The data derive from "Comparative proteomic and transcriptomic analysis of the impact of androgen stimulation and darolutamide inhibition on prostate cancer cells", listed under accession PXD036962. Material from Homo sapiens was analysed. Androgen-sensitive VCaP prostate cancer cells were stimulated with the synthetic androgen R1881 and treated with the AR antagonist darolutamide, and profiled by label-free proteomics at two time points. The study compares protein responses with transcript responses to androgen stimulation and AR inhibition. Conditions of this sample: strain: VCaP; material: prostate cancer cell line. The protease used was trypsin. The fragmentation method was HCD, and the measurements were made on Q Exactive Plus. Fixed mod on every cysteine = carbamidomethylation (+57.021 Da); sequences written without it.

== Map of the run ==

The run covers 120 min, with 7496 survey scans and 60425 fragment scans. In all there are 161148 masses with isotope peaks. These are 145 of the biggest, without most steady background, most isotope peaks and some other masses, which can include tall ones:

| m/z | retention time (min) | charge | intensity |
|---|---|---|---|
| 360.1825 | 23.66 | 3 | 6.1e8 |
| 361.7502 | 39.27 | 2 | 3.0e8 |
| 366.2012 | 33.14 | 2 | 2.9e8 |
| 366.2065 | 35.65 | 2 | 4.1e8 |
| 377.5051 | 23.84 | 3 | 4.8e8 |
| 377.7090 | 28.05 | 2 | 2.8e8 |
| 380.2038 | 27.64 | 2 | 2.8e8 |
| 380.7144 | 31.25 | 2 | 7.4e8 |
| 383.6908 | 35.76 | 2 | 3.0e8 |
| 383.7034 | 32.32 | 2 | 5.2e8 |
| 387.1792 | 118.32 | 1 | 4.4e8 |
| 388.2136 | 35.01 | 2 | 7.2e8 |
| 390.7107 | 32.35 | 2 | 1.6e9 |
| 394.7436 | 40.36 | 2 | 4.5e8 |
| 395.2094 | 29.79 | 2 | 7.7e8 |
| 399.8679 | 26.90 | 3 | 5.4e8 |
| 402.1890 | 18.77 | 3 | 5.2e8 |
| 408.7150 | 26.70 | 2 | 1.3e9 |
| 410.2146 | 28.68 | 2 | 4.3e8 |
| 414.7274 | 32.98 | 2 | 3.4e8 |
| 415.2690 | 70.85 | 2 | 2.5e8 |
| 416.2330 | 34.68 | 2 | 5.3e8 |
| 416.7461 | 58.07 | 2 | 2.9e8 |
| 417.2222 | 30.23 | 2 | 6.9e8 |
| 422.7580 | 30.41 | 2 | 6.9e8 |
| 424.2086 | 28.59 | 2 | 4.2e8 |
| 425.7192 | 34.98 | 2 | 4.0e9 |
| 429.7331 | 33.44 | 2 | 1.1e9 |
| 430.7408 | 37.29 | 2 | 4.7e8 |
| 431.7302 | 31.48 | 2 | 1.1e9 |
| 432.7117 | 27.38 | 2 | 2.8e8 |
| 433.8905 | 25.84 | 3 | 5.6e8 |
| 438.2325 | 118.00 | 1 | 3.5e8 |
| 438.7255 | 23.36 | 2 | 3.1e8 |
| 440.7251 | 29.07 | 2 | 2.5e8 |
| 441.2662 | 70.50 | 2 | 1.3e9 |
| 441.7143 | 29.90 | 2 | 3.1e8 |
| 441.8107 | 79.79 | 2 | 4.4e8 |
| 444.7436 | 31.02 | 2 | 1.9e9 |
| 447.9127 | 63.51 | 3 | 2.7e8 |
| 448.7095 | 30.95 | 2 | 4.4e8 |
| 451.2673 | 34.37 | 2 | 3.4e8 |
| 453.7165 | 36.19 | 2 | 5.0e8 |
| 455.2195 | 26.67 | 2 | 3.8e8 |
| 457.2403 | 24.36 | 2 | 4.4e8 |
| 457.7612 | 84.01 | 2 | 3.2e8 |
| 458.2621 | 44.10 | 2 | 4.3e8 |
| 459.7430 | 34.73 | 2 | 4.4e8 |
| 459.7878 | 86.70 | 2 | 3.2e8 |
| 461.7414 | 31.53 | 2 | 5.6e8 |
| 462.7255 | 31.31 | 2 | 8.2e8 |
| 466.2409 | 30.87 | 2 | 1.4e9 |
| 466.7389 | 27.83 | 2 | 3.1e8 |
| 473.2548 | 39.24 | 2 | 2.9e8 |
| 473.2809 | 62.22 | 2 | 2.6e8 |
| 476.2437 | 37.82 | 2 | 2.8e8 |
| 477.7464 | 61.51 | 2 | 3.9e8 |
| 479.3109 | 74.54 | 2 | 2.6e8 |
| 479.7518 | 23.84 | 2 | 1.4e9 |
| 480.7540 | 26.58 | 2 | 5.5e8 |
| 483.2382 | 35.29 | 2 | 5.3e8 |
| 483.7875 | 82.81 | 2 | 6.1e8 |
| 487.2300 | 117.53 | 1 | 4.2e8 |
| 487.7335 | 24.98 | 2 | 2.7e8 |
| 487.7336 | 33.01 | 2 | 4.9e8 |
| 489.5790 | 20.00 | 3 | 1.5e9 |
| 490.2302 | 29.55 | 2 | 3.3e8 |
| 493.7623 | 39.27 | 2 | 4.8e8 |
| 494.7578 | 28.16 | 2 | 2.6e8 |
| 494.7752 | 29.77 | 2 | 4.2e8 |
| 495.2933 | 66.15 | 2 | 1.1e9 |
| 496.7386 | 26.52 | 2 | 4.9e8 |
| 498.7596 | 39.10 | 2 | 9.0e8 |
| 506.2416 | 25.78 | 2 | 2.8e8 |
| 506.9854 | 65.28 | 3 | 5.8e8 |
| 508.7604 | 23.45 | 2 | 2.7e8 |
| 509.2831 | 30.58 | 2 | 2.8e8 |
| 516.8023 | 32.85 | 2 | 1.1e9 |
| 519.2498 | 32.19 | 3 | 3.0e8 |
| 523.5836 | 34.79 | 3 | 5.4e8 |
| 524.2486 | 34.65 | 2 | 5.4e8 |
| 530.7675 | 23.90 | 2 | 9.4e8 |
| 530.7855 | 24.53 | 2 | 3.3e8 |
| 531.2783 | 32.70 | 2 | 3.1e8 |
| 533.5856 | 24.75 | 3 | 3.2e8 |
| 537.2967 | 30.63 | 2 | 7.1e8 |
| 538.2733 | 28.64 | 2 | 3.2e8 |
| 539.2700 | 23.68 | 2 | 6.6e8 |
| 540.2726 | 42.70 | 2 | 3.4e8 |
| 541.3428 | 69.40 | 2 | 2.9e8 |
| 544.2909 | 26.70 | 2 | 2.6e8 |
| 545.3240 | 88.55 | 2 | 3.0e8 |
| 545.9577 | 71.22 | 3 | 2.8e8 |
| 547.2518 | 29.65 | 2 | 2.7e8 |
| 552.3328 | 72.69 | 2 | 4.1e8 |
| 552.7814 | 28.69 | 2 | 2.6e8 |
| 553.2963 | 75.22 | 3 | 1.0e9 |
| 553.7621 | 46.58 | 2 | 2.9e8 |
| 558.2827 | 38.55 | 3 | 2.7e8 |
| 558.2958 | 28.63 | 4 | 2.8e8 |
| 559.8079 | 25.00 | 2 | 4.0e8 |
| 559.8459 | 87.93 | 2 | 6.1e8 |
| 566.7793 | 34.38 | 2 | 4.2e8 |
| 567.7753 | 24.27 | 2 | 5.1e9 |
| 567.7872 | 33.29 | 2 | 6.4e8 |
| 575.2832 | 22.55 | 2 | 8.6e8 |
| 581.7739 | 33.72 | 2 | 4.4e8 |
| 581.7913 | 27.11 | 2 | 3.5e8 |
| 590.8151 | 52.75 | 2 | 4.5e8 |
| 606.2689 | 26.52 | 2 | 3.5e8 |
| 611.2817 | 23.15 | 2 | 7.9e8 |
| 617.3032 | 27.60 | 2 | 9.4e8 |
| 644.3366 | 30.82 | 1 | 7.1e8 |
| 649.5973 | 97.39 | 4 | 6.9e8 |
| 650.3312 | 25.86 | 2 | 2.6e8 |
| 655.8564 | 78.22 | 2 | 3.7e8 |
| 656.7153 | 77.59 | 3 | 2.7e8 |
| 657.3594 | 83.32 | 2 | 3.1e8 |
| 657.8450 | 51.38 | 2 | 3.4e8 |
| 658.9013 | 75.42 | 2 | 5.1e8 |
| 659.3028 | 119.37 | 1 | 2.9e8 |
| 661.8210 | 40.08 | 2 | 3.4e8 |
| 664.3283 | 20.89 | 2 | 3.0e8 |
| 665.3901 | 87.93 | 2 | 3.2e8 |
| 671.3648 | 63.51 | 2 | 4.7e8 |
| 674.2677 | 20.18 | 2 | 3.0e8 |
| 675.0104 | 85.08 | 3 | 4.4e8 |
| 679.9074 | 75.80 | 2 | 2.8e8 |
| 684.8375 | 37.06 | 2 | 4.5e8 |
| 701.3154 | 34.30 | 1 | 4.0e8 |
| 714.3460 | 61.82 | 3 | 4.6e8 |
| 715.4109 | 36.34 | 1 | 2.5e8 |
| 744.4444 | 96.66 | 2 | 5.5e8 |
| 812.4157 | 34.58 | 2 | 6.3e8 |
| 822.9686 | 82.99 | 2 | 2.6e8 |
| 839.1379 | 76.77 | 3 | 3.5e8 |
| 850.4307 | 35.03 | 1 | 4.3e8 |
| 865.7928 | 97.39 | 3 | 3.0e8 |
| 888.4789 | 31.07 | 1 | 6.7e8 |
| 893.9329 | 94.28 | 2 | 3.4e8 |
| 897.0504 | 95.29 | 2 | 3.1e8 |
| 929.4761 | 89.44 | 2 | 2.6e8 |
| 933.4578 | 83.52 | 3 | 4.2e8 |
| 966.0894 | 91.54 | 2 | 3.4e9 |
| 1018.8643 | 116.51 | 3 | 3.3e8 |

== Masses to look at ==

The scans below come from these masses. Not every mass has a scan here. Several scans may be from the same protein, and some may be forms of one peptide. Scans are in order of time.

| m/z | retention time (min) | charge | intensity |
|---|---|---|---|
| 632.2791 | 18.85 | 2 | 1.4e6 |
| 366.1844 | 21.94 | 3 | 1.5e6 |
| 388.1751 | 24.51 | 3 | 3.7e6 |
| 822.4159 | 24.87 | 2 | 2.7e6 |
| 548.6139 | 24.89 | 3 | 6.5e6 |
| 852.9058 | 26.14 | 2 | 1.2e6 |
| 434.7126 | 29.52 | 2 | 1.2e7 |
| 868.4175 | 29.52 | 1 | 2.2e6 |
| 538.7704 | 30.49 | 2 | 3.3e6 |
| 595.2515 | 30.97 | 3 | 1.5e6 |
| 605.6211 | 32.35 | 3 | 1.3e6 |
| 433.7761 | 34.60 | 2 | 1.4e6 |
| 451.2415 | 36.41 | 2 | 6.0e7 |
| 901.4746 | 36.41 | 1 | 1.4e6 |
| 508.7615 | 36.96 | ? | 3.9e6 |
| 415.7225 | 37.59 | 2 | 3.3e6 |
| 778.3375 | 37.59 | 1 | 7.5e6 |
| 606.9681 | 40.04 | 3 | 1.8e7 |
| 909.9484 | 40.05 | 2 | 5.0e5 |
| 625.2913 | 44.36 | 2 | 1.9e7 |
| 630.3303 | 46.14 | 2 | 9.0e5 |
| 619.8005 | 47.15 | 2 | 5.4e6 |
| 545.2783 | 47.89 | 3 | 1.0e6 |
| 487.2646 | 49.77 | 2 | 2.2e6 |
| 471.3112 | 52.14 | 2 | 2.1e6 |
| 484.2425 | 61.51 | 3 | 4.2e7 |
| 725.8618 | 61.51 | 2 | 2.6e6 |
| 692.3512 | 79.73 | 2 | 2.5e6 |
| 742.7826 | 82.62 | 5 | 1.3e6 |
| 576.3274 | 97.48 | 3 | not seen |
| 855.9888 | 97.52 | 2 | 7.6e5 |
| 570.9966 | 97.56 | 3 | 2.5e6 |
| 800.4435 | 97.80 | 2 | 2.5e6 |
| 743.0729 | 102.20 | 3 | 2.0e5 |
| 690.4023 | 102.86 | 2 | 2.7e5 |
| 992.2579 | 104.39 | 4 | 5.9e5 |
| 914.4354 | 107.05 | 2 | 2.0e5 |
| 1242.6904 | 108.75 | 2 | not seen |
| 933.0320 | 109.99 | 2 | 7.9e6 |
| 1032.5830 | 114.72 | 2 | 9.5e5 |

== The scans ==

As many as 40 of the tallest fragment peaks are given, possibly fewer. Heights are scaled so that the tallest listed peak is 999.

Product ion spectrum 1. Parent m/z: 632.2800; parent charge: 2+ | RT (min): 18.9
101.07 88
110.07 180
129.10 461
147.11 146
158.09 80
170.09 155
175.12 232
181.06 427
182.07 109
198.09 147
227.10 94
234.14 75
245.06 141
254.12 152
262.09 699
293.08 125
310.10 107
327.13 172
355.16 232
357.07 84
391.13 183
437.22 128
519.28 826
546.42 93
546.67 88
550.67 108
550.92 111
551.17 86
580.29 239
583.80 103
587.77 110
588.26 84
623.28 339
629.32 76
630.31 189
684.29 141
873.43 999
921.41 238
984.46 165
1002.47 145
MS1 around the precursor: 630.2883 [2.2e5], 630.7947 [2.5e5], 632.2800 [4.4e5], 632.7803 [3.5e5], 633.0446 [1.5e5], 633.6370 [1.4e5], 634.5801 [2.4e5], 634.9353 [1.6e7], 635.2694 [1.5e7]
Putative peptide: NM[Oxidation]EPEQPSTSK
Certainty: near certain
Also possible: none in contention
Fragment annotation: 101.07: imm Q | 129.10: y1-H2O | 147.11: y1 | 198.09: b2-CH4SO | 227.10: EP internal | 234.14: y2 | 245.06: b2-NH3 | 262.09: b2 | 327.13: b3-CH4SO | 355.16: PEQ internal | 391.13: b3 | 437.22: y8++ | 519.28: y5 | 629.32: y6-H2O | 630.31: y6-NH3 | 873.43: y8 | 984.46: y9-H2O | 1002.47: y9

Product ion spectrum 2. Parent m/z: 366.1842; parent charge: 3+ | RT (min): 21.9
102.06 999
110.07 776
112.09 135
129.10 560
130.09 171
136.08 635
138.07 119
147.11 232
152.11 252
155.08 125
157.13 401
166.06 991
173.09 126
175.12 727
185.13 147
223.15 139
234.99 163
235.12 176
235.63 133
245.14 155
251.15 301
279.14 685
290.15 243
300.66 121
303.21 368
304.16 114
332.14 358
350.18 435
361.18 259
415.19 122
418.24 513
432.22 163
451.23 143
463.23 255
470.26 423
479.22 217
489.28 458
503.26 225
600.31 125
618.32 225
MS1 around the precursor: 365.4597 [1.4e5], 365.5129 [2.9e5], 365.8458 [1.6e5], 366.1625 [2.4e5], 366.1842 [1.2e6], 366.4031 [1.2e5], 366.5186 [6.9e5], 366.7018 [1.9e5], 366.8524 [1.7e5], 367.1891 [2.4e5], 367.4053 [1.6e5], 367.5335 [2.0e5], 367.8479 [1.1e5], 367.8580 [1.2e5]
Putative peptide: [Formyl]-HIAEEADRK
Certainty: very likely
Also possible: none in contention
Fragment annotation: 102.06: imm E | 110.07: imm H | 112.09: imm R-NH3 | 129.10: y1-H2O | 130.09: y1-NH3 | 138.07: a1 | 147.11: y1 | 152.11: y2++ | 157.13: IA-CO internal | 166.06: b1 | 185.13: IA internal | 245.14: y4++ | 251.15: a2 | 279.14: b2 | 300.66: y5-H2O++ | 303.21: y2 | 350.18: b3 | 418.24: y3 | 451.23: a4 | 479.22: b4 | 489.28: y4 | 600.31: y5-H2O | 618.32: y5

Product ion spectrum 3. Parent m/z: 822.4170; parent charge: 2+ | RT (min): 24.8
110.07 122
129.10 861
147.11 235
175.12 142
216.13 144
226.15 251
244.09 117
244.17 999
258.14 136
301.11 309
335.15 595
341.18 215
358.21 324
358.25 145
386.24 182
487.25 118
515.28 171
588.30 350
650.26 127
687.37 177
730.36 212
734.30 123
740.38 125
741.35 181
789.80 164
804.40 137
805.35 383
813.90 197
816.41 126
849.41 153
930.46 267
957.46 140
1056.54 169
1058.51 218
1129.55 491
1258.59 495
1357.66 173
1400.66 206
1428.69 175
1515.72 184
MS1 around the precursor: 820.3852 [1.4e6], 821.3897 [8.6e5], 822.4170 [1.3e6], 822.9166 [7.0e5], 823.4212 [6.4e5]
Putative peptide: KSAVEAQNEVTENPK
Certainty: near certain
Also possible: none in contention
Fragment annotation: 129.10: y1-H2O | 147.11: y1 | 216.13: b2 | 226.15: y2-H2O | 244.09: NE internal | 244.17: y2 | 258.14: SAV internal | 341.18: y3-NH3 | 358.21: y3 | 358.25: a4 | 386.24: b4 | 487.25: y4 | 515.28: b5 | 588.30: y5 | 687.37: y6 | 813.90: p-NH3++ | 816.41: y7 | 930.46: y8 | 957.46: b9 | 1056.54: b10 | 1058.51: y9 | 1129.55: y10 | 1258.59: y11 | 1357.66: y12 | 1400.66: b13 | 1428.69: y13 | 1515.72: y14

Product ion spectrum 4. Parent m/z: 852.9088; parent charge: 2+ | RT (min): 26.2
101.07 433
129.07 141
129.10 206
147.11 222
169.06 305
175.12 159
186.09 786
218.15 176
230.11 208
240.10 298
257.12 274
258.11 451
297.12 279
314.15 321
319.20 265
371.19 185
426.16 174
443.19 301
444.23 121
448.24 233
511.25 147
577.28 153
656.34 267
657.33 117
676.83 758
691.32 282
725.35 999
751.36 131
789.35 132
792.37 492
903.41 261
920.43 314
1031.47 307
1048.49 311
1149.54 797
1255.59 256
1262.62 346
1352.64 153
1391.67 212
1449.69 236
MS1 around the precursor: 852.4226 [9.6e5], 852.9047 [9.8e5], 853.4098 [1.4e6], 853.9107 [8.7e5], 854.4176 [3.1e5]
Putative peptide: GQQELTQQTNEETAK
Certainty: near certain
Also possible: none in contention
Fragment annotation: 101.07: imm Q | 129.10: y1-H2O | 147.11: y1 | 169.06: b2-NH3 | 186.09: b2 | 218.15: y2 | 230.11: TQ internal | 240.10: QE-H2O internal | 257.12: QQ internal | 258.11: QE internal | 297.12: b3-NH3 | 314.15: b3 | 319.20: y3 | 371.19: QEL internal | 426.16: b4-NH3 | 443.19: b4 | 448.24: y4 | 577.28: y5 | 691.32: y6 | 751.36: y13-H2O++ | 792.37: y7 | 903.41: y8-NH3 | 920.43: y8 | 1031.47: y9-NH3 | 1048.49: y9 | 1149.54: y10 | 1262.62: y11 | 1391.67: y12

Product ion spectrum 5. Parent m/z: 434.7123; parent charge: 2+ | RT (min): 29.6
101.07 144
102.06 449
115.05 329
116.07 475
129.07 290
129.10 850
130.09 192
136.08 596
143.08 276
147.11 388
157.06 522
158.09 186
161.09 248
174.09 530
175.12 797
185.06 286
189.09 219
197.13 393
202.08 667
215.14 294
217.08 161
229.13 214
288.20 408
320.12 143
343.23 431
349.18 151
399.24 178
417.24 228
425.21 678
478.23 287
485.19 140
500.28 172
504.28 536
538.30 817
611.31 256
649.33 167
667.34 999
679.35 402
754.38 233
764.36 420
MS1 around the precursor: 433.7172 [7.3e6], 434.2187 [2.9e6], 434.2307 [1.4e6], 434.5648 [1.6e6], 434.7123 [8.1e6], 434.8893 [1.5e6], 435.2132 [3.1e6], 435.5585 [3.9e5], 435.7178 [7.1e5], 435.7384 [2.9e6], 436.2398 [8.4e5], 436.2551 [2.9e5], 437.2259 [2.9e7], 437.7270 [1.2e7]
Putative peptide: NSELSYR
Certainty: very likely
Also possible: none in contention
Fragment annotation: 102.06: imm E | 136.08: imm Y | 158.09: y1-NH3 | 174.09: a2 | 175.12: y1 | 185.06: b2-NH3 | 202.08: b2 | 425.21: y3 | 538.30: y4 | 649.33: y5-H2O | 667.34: y5 | 754.38: y6

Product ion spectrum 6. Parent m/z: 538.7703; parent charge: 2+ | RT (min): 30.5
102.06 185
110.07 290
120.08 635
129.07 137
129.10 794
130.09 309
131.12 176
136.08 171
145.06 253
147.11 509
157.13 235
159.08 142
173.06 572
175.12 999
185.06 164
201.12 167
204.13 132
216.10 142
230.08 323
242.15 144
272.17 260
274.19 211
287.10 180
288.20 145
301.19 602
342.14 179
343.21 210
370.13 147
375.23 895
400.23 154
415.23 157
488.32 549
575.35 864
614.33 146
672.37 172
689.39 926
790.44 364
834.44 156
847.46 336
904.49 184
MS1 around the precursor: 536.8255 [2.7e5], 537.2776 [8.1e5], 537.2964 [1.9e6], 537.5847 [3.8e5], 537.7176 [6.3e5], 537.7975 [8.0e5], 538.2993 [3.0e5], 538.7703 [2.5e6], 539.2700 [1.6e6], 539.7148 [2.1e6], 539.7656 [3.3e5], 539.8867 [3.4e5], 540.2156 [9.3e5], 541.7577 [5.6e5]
Putative peptide: DGGGTNSITVR
Certainty: near certain
Also possible: none in contention
Fragment annotation: 145.06: a2 | 159.08: GT internal | 173.06: b2 | 175.12: y1 | 201.12: SI internal | 216.10: TN internal | 230.08: b3 | 274.19: y2 | 287.10: b4 | 370.13: b5-H2O | 375.23: y3 | 415.23: y8-H2O++ | 488.32: y4 | 575.35: y5 | 672.37: y6-NH3 | 689.39: y6 | 790.44: y7 | 847.46: y8 | 904.49: y9

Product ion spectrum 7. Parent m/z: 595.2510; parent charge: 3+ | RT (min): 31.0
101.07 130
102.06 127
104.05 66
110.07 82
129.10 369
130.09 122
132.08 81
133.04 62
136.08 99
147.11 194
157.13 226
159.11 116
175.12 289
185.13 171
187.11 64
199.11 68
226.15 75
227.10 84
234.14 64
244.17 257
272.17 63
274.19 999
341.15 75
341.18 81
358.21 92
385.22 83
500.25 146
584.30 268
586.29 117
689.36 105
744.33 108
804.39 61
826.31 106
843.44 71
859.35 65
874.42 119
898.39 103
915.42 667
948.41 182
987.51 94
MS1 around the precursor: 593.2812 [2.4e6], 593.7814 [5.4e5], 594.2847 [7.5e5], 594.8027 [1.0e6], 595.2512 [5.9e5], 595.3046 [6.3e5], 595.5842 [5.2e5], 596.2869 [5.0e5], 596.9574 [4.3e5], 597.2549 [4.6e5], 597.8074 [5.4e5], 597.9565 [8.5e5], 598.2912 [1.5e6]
Putative peptide: IAAESSENVDCPENPK with an aluminium ion in place of three protons (+23.958 Da) (unlocalised)
Certainty: very likely
Also possible: none in contention
Fragment annotation: 102.06: imm E | 129.10: y1-H2O | 130.09: y1-NH3 | 133.04: imm C(cam) | 147.11: y1 | 157.13: a2 | 185.13: b2 | 226.15: y2-H2O | 244.17: y2 | 341.18: y3-NH3 | 358.21: y3 | 584.30: y5 | 744.33: y6 | 826.31: b8 | 859.35: y7

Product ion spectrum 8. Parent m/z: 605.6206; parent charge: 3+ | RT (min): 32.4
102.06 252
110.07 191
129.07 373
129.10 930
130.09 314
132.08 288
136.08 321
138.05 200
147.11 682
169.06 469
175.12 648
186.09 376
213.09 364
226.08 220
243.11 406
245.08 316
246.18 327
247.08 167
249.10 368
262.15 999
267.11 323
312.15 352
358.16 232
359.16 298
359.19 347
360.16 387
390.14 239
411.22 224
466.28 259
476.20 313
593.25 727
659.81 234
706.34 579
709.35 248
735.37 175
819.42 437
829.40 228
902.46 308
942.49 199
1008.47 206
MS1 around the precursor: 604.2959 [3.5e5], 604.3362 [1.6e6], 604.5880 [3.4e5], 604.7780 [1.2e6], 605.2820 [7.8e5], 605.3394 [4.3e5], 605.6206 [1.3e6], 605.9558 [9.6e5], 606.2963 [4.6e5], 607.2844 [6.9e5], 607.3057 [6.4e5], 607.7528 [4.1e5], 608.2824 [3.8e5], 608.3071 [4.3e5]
Putative peptide: GQPDVVVKEDEEYKR + an aluminium ion in place of three protons (+23.958 Da) (site open)
Certainty: toss-up
Also possible: none in contention
Fragment annotation: 102.06: imm E | 136.08: imm Y | 169.06: b2-NH3 | 175.12: y1 | 186.09: b2 | 466.28: y3 | 659.81: y10++ | 709.35: y11++

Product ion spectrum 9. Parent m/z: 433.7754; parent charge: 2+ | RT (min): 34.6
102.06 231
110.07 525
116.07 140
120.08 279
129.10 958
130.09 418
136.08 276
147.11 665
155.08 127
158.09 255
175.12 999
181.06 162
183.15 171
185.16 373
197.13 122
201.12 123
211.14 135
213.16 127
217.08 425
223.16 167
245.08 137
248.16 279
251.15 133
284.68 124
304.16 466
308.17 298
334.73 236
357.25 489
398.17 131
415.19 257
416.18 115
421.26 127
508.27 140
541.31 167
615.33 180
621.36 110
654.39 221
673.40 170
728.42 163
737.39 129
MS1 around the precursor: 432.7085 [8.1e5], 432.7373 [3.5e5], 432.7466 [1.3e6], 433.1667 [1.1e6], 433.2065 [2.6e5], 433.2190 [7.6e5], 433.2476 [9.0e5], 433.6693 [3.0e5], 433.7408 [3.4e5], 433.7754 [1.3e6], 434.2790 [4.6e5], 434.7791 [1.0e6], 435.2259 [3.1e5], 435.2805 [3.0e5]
Putative peptide: VLIGHISK
Certainty: very likely
Also possible: none in contention
Fragment annotation: 110.07: imm H | 129.10: y1-H2O | 130.09: y1-NH3 | 147.11: y1 | 185.16: a2 | 213.16: b2 | 308.17: IGH internal | 421.26: LIGH internal | 541.31: y5 | 654.39: y6

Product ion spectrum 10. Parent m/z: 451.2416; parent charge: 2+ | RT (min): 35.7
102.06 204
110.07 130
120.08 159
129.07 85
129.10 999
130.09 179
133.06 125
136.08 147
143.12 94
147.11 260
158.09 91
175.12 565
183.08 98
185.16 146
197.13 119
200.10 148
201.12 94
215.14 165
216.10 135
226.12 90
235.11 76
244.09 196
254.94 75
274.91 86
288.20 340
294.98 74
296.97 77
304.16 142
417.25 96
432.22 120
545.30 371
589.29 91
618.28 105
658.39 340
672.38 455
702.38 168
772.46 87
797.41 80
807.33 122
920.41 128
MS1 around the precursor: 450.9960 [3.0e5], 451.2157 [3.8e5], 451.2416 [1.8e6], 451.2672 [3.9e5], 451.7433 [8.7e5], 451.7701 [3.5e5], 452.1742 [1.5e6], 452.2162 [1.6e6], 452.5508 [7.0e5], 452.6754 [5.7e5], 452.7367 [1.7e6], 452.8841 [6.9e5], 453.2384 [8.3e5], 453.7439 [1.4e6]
Putative peptide: NELLQER
Certainty: near certain
Also possible: none in contention
Fragment annotation: 102.06: imm E | 158.09: y1-NH3 | 175.12: y1 | 216.10: a2 | 244.09: b2 | 304.16: y2 | 432.22: y3 | 545.30: y4 | 658.39: y5

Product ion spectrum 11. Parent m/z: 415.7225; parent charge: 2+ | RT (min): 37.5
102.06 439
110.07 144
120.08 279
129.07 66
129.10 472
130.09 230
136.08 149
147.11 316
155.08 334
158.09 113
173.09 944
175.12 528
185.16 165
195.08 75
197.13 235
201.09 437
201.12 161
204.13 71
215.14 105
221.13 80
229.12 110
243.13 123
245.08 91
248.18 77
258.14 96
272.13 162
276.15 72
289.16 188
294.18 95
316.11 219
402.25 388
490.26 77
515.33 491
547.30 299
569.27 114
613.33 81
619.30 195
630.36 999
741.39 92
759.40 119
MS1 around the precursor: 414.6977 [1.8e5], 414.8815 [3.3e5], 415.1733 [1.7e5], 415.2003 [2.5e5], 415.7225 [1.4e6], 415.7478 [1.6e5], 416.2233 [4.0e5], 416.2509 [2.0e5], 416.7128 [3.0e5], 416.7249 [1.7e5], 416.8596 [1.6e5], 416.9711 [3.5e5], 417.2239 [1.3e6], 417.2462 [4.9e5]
Putative peptide: AEDLLNR
Certainty: near certain
Also possible: none in contention
Fragment annotation: 102.06: imm E | 158.09: y1-NH3 | 173.09: a2 | 175.12: y1 | 201.09: b2 | 201.12: DL-CO internal | 229.12: DL internal | 245.08: ED internal | 272.13: y2-NH3 | 289.16: y2 | 316.11: b3 | 402.25: y3 | 515.33: y4 | 613.33: y5-NH3 | 630.36: y5 | 741.39: y6-H2O | 759.40: y6

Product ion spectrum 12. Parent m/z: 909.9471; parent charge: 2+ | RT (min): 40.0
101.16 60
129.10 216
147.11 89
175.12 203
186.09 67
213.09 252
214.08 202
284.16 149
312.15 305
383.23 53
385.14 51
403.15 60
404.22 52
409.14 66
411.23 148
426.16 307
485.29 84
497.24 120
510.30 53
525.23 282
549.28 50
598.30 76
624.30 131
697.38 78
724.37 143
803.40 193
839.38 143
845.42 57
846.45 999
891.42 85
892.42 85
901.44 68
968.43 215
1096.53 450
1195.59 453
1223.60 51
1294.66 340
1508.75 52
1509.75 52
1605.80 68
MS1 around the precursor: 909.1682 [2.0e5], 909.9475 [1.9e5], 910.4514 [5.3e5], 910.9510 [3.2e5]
Putative peptide: [Formyl]-GQPDVVVKEDEEYKR
Certainty: very likely
Also possible: none in contention
Fragment annotation: 175.12: y1 | 186.09: a2 | 213.09: PD internal | 214.08: b2 | 312.15: PDV internal | 409.14: b4-NH3 | 411.23: PDVV internal | 426.16: b4 | 497.24: a5 | 525.23: b5 | 598.30: y9++ | 624.30: b6 | 697.38: y11++ | 724.37: y5 | 803.40: y13++ | 839.38: y6 | 901.44: p-NH3++ | 968.43: y7 | 1096.53: y8 | 1195.59: y9 | 1294.66: y10 | 1508.75: y12 | 1509.75: y12 iso1 | 1605.80: y13

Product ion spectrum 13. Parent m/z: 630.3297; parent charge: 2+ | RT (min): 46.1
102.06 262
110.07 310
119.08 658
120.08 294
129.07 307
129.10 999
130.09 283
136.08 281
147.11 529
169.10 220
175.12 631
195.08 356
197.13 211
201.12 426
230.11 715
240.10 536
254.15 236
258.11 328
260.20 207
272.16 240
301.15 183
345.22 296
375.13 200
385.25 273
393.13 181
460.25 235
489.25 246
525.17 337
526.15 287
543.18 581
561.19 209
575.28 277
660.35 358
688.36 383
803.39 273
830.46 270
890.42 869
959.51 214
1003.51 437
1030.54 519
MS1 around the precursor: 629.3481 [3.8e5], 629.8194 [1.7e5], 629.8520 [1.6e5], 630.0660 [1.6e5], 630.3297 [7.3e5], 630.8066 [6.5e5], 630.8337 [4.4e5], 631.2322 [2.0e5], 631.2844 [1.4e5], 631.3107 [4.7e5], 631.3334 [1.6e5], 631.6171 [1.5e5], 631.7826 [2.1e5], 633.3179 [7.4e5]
Putative peptide: TQAEAVAEAELK
Certainty: near certain
Also possible: none in contention
Fragment annotation: 102.06: imm E | 129.10: y1-H2O | 130.09: y1-NH3 | 147.11: y1 | 230.11: b2 | 260.20: y2 | 301.15: b3 | 660.35: y6 | 830.46: y8 | 959.51: y9 | 1030.54: y10
Probable second peptide in the scan: EQISDIDDAVR/2 at m/z 630.81, with 175.12: y1 | 258.11: b2 | 345.22: y3 | 460.25: y4 | 575.28: y5 | 688.36: y6 | 803.39: y7 | 890.42: y8 | 1003.51: y9

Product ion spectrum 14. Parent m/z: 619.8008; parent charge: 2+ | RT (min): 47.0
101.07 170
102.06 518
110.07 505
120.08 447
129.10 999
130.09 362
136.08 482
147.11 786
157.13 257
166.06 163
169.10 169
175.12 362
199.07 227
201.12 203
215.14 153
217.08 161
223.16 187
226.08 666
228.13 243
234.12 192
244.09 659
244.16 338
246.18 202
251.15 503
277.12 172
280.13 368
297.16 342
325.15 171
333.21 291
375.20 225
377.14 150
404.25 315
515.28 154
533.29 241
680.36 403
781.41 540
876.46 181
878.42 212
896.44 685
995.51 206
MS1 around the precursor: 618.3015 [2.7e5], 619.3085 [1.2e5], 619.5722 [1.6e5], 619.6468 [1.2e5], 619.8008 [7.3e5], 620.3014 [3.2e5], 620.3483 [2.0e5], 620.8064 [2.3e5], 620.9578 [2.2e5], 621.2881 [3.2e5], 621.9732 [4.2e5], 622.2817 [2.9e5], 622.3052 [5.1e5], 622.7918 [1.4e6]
Putative peptide: ENVDTFEASVK
Certainty: near certain
Also possible: none in contention
Fragment annotation: 102.06: a1 | 120.08: imm F | 129.10: y1-H2O | 130.09: y1-NH3 | 147.11: y1 | 199.07: DT-H2O internal | 217.08: DT internal | 226.08: b2-H2O | 244.09: b2 | 246.18: y2 | 277.12: FE internal | 325.15: b3-H2O | 333.21: y3 | 404.25: y4 | 515.28: y5-H2O | 533.29: y5 | 680.36: y6 | 781.41: y7 | 878.42: y8-H2O | 896.44: y8 | 995.51: y9

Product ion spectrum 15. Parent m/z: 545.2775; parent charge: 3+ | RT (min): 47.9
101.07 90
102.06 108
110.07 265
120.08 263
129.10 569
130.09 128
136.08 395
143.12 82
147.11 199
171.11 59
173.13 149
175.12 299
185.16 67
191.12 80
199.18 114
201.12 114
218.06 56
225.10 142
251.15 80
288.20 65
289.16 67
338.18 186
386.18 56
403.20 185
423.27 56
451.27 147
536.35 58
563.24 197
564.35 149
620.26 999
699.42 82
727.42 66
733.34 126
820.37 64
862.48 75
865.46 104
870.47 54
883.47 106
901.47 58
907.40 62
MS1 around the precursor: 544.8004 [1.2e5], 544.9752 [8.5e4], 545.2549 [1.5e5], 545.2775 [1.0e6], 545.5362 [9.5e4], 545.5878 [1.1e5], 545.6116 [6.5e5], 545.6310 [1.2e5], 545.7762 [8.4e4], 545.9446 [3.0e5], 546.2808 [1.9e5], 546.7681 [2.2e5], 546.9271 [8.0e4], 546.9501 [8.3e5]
Putative peptide: ILSHIYSSLGCNNR
Certainty: near certain
Also possible: none in contention
Fragment annotation: 110.07: imm H | 136.08: imm Y | 143.12: LG-CO internal | 171.11: LG internal | 173.13: LS-CO internal | 175.12: y1 | 199.18: a2 | 201.12: LS internal | 218.06: GC internal | 225.10: SH internal | 251.15: HI internal | 289.16: y2 | 338.18: LSH internal | 386.18: y3-NH3 | 403.20: y3 | 423.27: a4 | 451.27: b4 | 536.35: a5 | 563.24: y4 | 564.35: b5 | 620.26: y5 | 699.42: a6 | 727.42: b6 | 733.34: y6 | 820.37: y7 | 883.47: b8-H2O | 901.47: b8 | 907.40: y8

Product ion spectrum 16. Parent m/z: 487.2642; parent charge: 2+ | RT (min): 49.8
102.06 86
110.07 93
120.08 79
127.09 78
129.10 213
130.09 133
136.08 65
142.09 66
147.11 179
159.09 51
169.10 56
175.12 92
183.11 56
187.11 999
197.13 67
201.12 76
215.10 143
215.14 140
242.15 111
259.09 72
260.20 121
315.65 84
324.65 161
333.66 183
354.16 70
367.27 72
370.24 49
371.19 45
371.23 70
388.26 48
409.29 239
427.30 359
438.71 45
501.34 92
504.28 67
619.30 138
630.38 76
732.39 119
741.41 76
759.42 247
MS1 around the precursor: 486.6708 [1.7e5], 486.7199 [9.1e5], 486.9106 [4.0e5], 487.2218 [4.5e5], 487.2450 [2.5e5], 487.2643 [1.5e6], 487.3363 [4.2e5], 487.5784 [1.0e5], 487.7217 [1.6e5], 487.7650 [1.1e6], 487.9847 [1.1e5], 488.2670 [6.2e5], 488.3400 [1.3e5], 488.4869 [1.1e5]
Putative peptide: DVEELQLK
Certainty: near certain
Also possible: none in contention
Fragment annotation: 102.06: imm E | 129.10: y1-H2O | 130.09: y1-NH3 | 147.11: y1 | 187.11: a2 | 215.10: b2 | 242.15: LQ internal | 259.09: EE internal | 260.20: y2 | 370.24: y3-H2O | 371.19: ELQ internal | 371.23: y3-NH3 | 388.26: y3 | 501.34: y4 | 630.38: y5 | 741.41: y6-H2O | 759.42: y6

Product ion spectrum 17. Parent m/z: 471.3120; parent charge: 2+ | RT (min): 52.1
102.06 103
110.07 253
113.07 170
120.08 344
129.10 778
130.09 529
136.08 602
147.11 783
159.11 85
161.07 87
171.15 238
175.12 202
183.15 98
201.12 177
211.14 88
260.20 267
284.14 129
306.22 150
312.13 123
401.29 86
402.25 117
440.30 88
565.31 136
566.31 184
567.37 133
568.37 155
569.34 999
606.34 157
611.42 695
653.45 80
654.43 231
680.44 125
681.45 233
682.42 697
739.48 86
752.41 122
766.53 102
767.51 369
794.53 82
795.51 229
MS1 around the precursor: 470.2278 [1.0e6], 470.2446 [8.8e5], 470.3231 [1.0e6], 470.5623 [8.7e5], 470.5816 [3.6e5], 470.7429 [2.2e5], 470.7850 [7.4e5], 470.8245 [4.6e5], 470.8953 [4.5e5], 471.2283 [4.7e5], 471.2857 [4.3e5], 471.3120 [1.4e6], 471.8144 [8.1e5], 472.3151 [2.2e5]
Putative peptide: KAIDIILR
Certainty: very likely
Also possible: none in contention
Fragment annotation: 175.12: y1 | 401.29: y3 | 654.43: b6 | 767.51: b7 | 795.51: y7-H2O

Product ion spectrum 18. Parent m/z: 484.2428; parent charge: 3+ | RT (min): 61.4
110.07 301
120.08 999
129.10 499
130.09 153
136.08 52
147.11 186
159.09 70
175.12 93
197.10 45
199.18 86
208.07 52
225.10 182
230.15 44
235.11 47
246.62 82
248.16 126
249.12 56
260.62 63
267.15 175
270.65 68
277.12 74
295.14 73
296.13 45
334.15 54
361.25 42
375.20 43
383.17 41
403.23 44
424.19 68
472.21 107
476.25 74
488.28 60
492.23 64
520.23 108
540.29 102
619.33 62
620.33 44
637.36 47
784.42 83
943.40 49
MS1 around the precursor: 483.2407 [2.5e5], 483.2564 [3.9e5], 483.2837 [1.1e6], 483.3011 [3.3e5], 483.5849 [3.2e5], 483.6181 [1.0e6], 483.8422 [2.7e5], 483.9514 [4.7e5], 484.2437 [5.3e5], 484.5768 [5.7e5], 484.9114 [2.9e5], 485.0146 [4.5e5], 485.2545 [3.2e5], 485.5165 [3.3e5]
Putative peptide: SHSAHFFEFLTK
Certainty: near certain
Also possible: none in contention
Fragment annotation: 110.07: imm H | 120.08: imm F | 129.10: y1-H2O | 130.09: y1-NH3 | 147.11: y1 | 197.10: a2 | 225.10: b2 | 230.15: y2-H2O | 248.16: y2 | 249.12: FE-CO internal | 260.62: b5++ | 267.15: FF-CO internal | 277.12: FE internal | 295.14: FF internal | 296.13: HSA internal | 334.15: b6++ | 361.25: y3 | 383.17: b4 | 424.19: FFE internal | 472.21: b8++ | 492.23: a5 | 520.23: b5 | 620.33: y5-NH3 | 637.36: y5 | 784.42: y6 | 943.40: b8

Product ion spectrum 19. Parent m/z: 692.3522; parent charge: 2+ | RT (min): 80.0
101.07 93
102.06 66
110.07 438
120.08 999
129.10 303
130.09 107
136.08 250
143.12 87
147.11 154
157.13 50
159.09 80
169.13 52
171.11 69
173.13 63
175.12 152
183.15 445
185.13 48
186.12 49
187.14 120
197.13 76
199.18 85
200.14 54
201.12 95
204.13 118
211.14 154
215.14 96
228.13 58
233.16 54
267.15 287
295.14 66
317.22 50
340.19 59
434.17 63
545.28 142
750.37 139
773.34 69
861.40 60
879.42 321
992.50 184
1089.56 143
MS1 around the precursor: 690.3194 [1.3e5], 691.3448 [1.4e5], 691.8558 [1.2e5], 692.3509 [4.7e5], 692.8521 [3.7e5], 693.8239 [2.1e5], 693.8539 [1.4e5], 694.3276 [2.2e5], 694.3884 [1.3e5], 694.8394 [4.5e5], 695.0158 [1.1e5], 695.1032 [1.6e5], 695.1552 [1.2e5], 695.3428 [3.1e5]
Putative peptide: FFPLESW[Dioxidation]QIGK
Certainty: very likely
Also possible: none in contention
Fragment annotation: 101.07: imm Q | 102.06: imm E | 120.08: imm F | 129.10: y1-H2O | 130.09: y1-NH3 | 143.12: IG-CO internal | 147.11: y1 | 159.09: imm W | 171.11: IG internal | 183.15: PL-CO internal | 186.12: y2-H2O | 204.13: y2 | 211.14: PL internal | 267.15: a2 | 295.14: b2 | 317.22: y3 | 340.19: PLE internal | 434.17: SW[Dioxidation]Q internal | 545.28: y9++ | 750.37: y6 | 773.34: PLESW[Dioxidation]Q internal | 861.40: y7-H2O | 879.42: y7 | 992.50: y8 | 1089.56: y9

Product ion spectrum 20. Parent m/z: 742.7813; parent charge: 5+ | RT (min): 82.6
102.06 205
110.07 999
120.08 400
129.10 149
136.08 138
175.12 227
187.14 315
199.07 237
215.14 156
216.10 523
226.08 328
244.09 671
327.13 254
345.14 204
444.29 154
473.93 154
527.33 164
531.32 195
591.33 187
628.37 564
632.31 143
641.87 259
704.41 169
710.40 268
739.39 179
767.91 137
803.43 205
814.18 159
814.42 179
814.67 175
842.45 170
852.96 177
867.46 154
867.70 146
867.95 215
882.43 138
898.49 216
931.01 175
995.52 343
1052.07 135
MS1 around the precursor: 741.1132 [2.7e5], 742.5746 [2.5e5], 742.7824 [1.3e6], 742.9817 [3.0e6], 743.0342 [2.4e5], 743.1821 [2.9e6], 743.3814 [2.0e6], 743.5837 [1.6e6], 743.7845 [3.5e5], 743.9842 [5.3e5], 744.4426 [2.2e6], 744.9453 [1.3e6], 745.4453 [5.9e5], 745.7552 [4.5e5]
Putative peptide: NETLDATHLAEFHQIEGVVADHGLTLGHLM[Oxidation]GVLR
Certainty: very likely
Also possible: none in contention
Fragment annotation: 102.06: imm E | 110.07: imm H | 120.08: imm F | 175.12: y1 | 187.14: TL-CO internal | 215.14: TL internal | 216.10: a2 | 226.08: b2-H2O | 244.09: b2 | 327.13: b3-H2O | 345.14: b3 | 444.29: y4 | 473.93: y13+++ | 527.33: y5-CH4SO | 591.33: y5 | 641.87: y12++ | 704.41: y6 | 710.40: y13++ | 767.91: y14++ | 803.43: y15++ | 852.96: y16++ | 898.49: y8 | 931.01: y18++ | 995.52: y19++ | 1052.07: y20++

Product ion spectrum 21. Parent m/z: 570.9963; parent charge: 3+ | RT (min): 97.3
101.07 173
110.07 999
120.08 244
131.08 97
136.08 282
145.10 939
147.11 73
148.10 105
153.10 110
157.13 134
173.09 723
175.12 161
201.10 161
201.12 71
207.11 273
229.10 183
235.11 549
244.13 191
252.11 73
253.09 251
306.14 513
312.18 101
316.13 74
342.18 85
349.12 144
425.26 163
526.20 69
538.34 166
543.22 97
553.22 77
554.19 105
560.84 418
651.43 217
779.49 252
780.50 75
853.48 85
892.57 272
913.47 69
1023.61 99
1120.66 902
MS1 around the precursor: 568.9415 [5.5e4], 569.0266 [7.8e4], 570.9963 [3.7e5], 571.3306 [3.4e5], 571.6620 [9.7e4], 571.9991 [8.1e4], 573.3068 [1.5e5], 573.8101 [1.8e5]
Putative peptide: TAAYAIPMLQLLLHR
Certainty: near certain
Also possible: none in contention
Fragment annotation: 101.07: imm Q | 110.07: imm H | 136.08: imm Y | 145.10: a2 | 173.09: b2 | 175.12: y1 | 201.10: PM-CO internal | 207.11: AY-CO internal | 229.10: PM internal | 235.11: AY internal | 244.13: b3 | 306.14: AAY internal | 312.18: y2 | 342.18: IPM internal | 425.26: y3 | 538.34: y4 | 560.84: y9++ | 651.43: y5 | 779.49: y6 | 892.57: y7 | 1023.61: y8 | 1120.66: y9

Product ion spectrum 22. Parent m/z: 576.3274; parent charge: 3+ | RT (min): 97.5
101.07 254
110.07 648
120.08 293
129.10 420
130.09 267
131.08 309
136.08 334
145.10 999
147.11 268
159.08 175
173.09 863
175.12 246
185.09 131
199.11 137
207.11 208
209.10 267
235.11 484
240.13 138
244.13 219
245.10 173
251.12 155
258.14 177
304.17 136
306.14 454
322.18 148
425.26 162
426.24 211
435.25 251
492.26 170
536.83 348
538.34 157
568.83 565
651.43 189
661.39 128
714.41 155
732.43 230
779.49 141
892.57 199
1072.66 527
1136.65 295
Relative to scan 21, this peptide measures about 15.99 Da heavier. Recurring here: that scan's b2, b3, y1, y3, y4, y5, y6 and y7. Shifted by that mass, divided by the ion's charge: that scan's y9 to 1136.65, y9++ to 568.83.
Putative peptide: TAAYAIPM[Oxidation]LQLLLHR
Certainty: near certain
Also possible: none in contention
Fragment annotation: 101.07: imm Q | 110.07: imm H | 136.08: imm Y | 145.10: a2 | 173.09: b2 | 175.12: y1 | 207.11: AY-CO internal | 235.11: AY internal | 244.13: b3 | 245.10: PM[Oxidation] internal | 306.14: AAY internal | 425.26: y3 | 536.83: y9-CH4SO++ | 538.34: y4 | 568.83: y9++ | 651.43: y5 | 779.49: y6 | 892.57: y7 | 1072.66: y9-CH4SO | 1136.65: y9

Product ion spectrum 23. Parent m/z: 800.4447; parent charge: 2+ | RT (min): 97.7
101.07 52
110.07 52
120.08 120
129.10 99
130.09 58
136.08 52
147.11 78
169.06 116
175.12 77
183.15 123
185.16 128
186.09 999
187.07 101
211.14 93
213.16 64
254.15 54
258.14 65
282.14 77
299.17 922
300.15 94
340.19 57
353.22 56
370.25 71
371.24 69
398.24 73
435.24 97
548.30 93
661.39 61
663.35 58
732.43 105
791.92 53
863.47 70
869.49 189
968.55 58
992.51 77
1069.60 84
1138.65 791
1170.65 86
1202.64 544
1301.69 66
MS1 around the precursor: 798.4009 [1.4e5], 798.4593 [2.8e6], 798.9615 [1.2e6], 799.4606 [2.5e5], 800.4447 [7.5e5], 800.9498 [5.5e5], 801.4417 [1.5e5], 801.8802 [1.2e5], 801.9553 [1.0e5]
Putative peptide: GQLVPLETVLDM[Oxidation]LR
Certainty: near certain
Also possible: none in contention
Fragment annotation: 101.07: imm Q | 169.06: b2-NH3 | 175.12: y1 | 183.15: PL-CO internal | 185.16: LV-CO internal | 186.09: b2 | 211.14: PL internal | 213.16: LV internal | 282.14: b3-NH3 | 299.17: b3 | 340.19: PLE internal | 370.25: a4 | 371.24: y3-CH4SO | 398.24: b4 | 435.24: y3 | 663.35: y5 | 863.47: y7 | 992.51: y8 | 1138.65: y10-CH4SO | 1202.64: y10

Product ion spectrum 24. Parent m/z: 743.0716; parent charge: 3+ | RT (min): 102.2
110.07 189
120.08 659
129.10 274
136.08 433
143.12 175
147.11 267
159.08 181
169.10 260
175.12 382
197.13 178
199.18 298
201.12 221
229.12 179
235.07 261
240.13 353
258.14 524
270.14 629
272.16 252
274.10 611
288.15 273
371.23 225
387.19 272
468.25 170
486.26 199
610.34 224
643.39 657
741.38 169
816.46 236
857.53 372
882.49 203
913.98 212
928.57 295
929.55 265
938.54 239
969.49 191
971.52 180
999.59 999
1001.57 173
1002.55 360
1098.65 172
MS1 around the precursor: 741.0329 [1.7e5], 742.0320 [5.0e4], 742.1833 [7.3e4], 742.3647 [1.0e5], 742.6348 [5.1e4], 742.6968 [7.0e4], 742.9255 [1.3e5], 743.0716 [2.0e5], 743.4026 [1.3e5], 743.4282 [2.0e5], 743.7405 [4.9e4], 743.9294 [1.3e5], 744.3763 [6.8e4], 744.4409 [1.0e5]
Putative peptide: SSLLSALLAEM[Oxidation]DKVEGHVAIK
Certainty: toss-up
Also possible: none in contention
Fragment annotation: 110.07: imm H | 129.10: y1-H2O | 147.11: y1 | 270.14: b3-H2O | 288.15: b3 | 913.98: y17++

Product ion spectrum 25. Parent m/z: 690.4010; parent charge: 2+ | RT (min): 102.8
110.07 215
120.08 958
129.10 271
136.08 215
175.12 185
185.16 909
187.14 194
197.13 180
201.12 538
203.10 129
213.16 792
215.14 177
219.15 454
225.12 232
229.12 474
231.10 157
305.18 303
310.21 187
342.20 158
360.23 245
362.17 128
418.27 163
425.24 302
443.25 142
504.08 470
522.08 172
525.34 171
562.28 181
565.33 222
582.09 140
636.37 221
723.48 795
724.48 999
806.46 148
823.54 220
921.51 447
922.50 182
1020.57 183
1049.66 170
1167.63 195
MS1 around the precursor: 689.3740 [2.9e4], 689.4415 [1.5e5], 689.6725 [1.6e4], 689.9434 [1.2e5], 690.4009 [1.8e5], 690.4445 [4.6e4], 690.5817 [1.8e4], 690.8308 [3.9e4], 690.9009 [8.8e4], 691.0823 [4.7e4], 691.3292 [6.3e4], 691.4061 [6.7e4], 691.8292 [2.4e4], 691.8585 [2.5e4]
Putative peptide: LVFVDAVAFLTGK
Certainty: near certain
Also possible: none in contention
Fragment annotation: 120.08: imm F | 129.10: y1-H2O | 185.16: a2 | 213.16: b2 | 305.18: y3 | 360.23: b3 | 362.17: FVD internal | 418.27: y4 | 565.33: y5 | 636.37: y6 | 921.51: y9 | 1020.57: y10 | 1167.63: y11

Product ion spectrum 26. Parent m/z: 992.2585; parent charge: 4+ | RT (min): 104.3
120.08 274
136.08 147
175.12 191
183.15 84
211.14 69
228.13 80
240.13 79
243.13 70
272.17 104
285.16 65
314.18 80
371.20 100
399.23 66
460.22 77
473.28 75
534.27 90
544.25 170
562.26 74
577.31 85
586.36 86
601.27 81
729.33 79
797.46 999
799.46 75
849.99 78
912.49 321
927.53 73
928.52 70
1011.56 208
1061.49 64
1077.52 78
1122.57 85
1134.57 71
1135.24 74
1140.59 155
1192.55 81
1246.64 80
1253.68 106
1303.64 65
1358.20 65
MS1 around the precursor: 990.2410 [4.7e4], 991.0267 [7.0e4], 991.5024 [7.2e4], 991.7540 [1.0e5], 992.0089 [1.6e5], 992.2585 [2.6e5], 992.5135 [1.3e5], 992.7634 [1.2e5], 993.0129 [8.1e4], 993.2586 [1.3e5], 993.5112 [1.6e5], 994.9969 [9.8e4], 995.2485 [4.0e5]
Putative peptide: none found

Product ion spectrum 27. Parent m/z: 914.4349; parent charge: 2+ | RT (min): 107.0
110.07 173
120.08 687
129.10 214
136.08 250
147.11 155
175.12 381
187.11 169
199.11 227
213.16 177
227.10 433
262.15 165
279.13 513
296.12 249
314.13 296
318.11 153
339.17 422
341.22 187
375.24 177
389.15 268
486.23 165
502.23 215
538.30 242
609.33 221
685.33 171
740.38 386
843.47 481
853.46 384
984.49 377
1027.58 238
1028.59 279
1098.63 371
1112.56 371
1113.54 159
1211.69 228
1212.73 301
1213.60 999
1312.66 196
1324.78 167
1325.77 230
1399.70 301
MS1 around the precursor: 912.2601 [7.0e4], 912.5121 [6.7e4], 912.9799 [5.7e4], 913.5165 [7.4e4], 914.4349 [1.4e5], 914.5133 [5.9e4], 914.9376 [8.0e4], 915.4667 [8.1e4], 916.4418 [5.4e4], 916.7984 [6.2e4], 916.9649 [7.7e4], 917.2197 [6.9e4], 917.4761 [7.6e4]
Putative peptide: DSPESVTQMLMAYLSR
Certainty: near certain
Also possible: none in contention
Fragment annotation: 136.08: imm Y | 175.12: y1 | 262.15: y2 | 296.12: SPE-H2O internal | 314.13: SPE internal | 375.24: y3 | 538.30: y4 | 609.33: y5 | 740.38: y6 | 853.46: y7 | 984.49: y8 | 1112.56: y9 | 1213.60: y10 | 1312.66: y11 | 1399.70: y12

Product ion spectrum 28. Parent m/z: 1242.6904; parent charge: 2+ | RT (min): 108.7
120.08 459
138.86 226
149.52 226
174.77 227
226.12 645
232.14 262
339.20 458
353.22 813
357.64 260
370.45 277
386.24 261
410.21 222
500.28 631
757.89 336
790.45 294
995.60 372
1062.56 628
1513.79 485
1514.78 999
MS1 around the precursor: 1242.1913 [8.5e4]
Putative peptide: unidentified

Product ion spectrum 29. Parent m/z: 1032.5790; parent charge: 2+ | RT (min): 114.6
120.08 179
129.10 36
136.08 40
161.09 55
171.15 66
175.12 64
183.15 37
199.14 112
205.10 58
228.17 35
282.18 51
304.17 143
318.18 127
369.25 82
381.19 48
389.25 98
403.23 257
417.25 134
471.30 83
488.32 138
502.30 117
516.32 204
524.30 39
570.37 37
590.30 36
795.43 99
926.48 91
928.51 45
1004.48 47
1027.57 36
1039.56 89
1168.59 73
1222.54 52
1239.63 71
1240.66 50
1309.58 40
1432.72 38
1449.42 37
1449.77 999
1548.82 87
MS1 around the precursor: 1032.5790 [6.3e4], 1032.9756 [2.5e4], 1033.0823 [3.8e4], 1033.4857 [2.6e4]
Putative peptide: VVIGFVPLAEIMGYSTVLR
Certainty: near certain
Also possible: none in contention
Fragment annotation: 120.08: imm F | 136.08: imm Y | 171.15: a2 | 175.12: y1 | 199.14: b2 | 205.10: GF internal | 282.18: PLA internal | 304.17: GFV internal | 318.18: IGF internal | 369.25: b4 | 417.25: VIGF internal | 471.30: y4-NH3 | 488.32: y4 | 516.32: b5 | 524.30: PLAEI internal | 795.43: y7 | 926.48: y8 | 1039.56: y9 | 1168.59: y10 | 1239.63: y11 | 1432.72: y13-NH3 | 1449.77: y13 | 1548.82: y14

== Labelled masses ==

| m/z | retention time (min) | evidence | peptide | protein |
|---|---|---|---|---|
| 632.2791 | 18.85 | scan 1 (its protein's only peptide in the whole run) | NM[Oxidation]EPEQPSTSK | AVEN (rests on one peptide) |
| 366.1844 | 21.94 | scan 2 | [Formyl]-HIAEEADRK | TPM4 (or a close relative) |
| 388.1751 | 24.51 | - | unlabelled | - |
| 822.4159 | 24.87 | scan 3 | KSAVEAQNEVTENPK | LRRFIP1 |
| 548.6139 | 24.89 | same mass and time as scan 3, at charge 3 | KSAVEAQNEVTENPK | LRRFIP1 |
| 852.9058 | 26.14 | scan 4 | GQQELTQQTNEETAK | CGNL1 |
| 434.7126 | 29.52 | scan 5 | NSELSYR | SGSM3 |
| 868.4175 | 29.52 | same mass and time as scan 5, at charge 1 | NSELSYR | SGSM3 |
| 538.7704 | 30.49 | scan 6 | DGGGTNSITVR | ABCC1 |
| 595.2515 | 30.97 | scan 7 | IAAESSENVDCPENPK with an aluminium ion in place of three protons (+23.958 Da); the site is not settled | LRRFIP1 |
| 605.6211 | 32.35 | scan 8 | GQPDVVVKEDEEYKR, carrying an aluminium ion in place of three protons (+23.958 Da) at an undetermined site (only a guess) | ACAT1, if the peptide is right |
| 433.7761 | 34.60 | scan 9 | VLIGHISK | GTF3C4 |
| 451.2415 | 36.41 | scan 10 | NELLQER | CGNL1 |
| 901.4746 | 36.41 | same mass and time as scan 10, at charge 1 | NELLQER | CGNL1 |
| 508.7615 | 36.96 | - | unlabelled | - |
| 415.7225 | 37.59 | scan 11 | AEDLLNR | GOLGA5 |
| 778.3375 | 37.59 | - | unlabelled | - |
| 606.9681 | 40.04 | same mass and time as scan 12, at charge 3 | [Formyl]-GQPDVVVKEDEEYKR | ACAT1 |
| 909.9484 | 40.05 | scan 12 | [Formyl]-GQPDVVVKEDEEYKR | ACAT1 |
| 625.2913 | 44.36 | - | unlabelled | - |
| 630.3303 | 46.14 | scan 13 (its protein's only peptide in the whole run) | TQAEAVAEAELK | ARMCX5 (rests on one peptide) |
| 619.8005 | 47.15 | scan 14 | ENVDTFEASVK | PRP4K |
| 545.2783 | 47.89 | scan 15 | ILSHIYSSLGCNNR | PHKA1 |
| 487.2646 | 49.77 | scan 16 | DVEELQLK | CLIP1 |
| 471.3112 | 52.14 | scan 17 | KAIDIILR | OAS3 |
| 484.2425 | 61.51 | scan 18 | SHSAHFFEFLTK | DDT (or a close relative) |
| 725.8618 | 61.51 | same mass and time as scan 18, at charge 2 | SHSAHFFEFLTK | DDT (or a close relative) |
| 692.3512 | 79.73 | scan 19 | FFPLESW[Dioxidation]QIGK | DDT |
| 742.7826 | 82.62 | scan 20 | NETLDATHLAEFHQIEGVVADHGLTLGHLM[Oxidation]GVLR | FARSA |
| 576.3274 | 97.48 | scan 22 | TAAYAIPM[Oxidation]LQLLLHR | DDX56 |
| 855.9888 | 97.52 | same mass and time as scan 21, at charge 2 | TAAYAIPMLQLLLHR | DDX56 |
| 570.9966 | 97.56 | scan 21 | TAAYAIPMLQLLLHR | DDX56 |
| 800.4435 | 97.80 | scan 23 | GQLVPLETVLDM[Oxidation]LR | AK1 |
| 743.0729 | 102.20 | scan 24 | SSLLSALLAEM[Oxidation]DKVEGHVAIK (uncertain) | ABCC1, if the peptide is right |
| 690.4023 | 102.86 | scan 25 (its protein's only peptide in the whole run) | LVFVDAVAFLTGK | NDST1 (rests on one peptide) |
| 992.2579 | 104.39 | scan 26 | unlabelled | - |
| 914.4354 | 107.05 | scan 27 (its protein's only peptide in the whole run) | DSPESVTQMLMAYLSR | ARHGAP32 (rests on one peptide) |
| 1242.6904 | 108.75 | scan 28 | unlabelled | - |
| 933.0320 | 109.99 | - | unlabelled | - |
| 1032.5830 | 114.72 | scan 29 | VVIGFVPLAEIMGYSTVLR | GFM2 |

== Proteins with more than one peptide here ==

- Scans 3 and 7: 2 peptides of Leucine-rich repeat flightless-interacting protein 1 (LRRFIP1, Q32MZ4). These scans cover residues 617-631 and 634-649 of its 808 residues.
- Scans 4 and 10: 2 peptides of Cingulin-like protein 1 (CGNL1, Q0VF96). These scans cover residues 542-556 and 1103-1109 of its 1302 residues.
- Scans 18 and 19: 2 peptides of D-dopachrome decarboxylase (DDT, P30046). These scans cover residues 76-87 and 100-110 of its 118 residues. 1 of the peptides could also come from a close relative.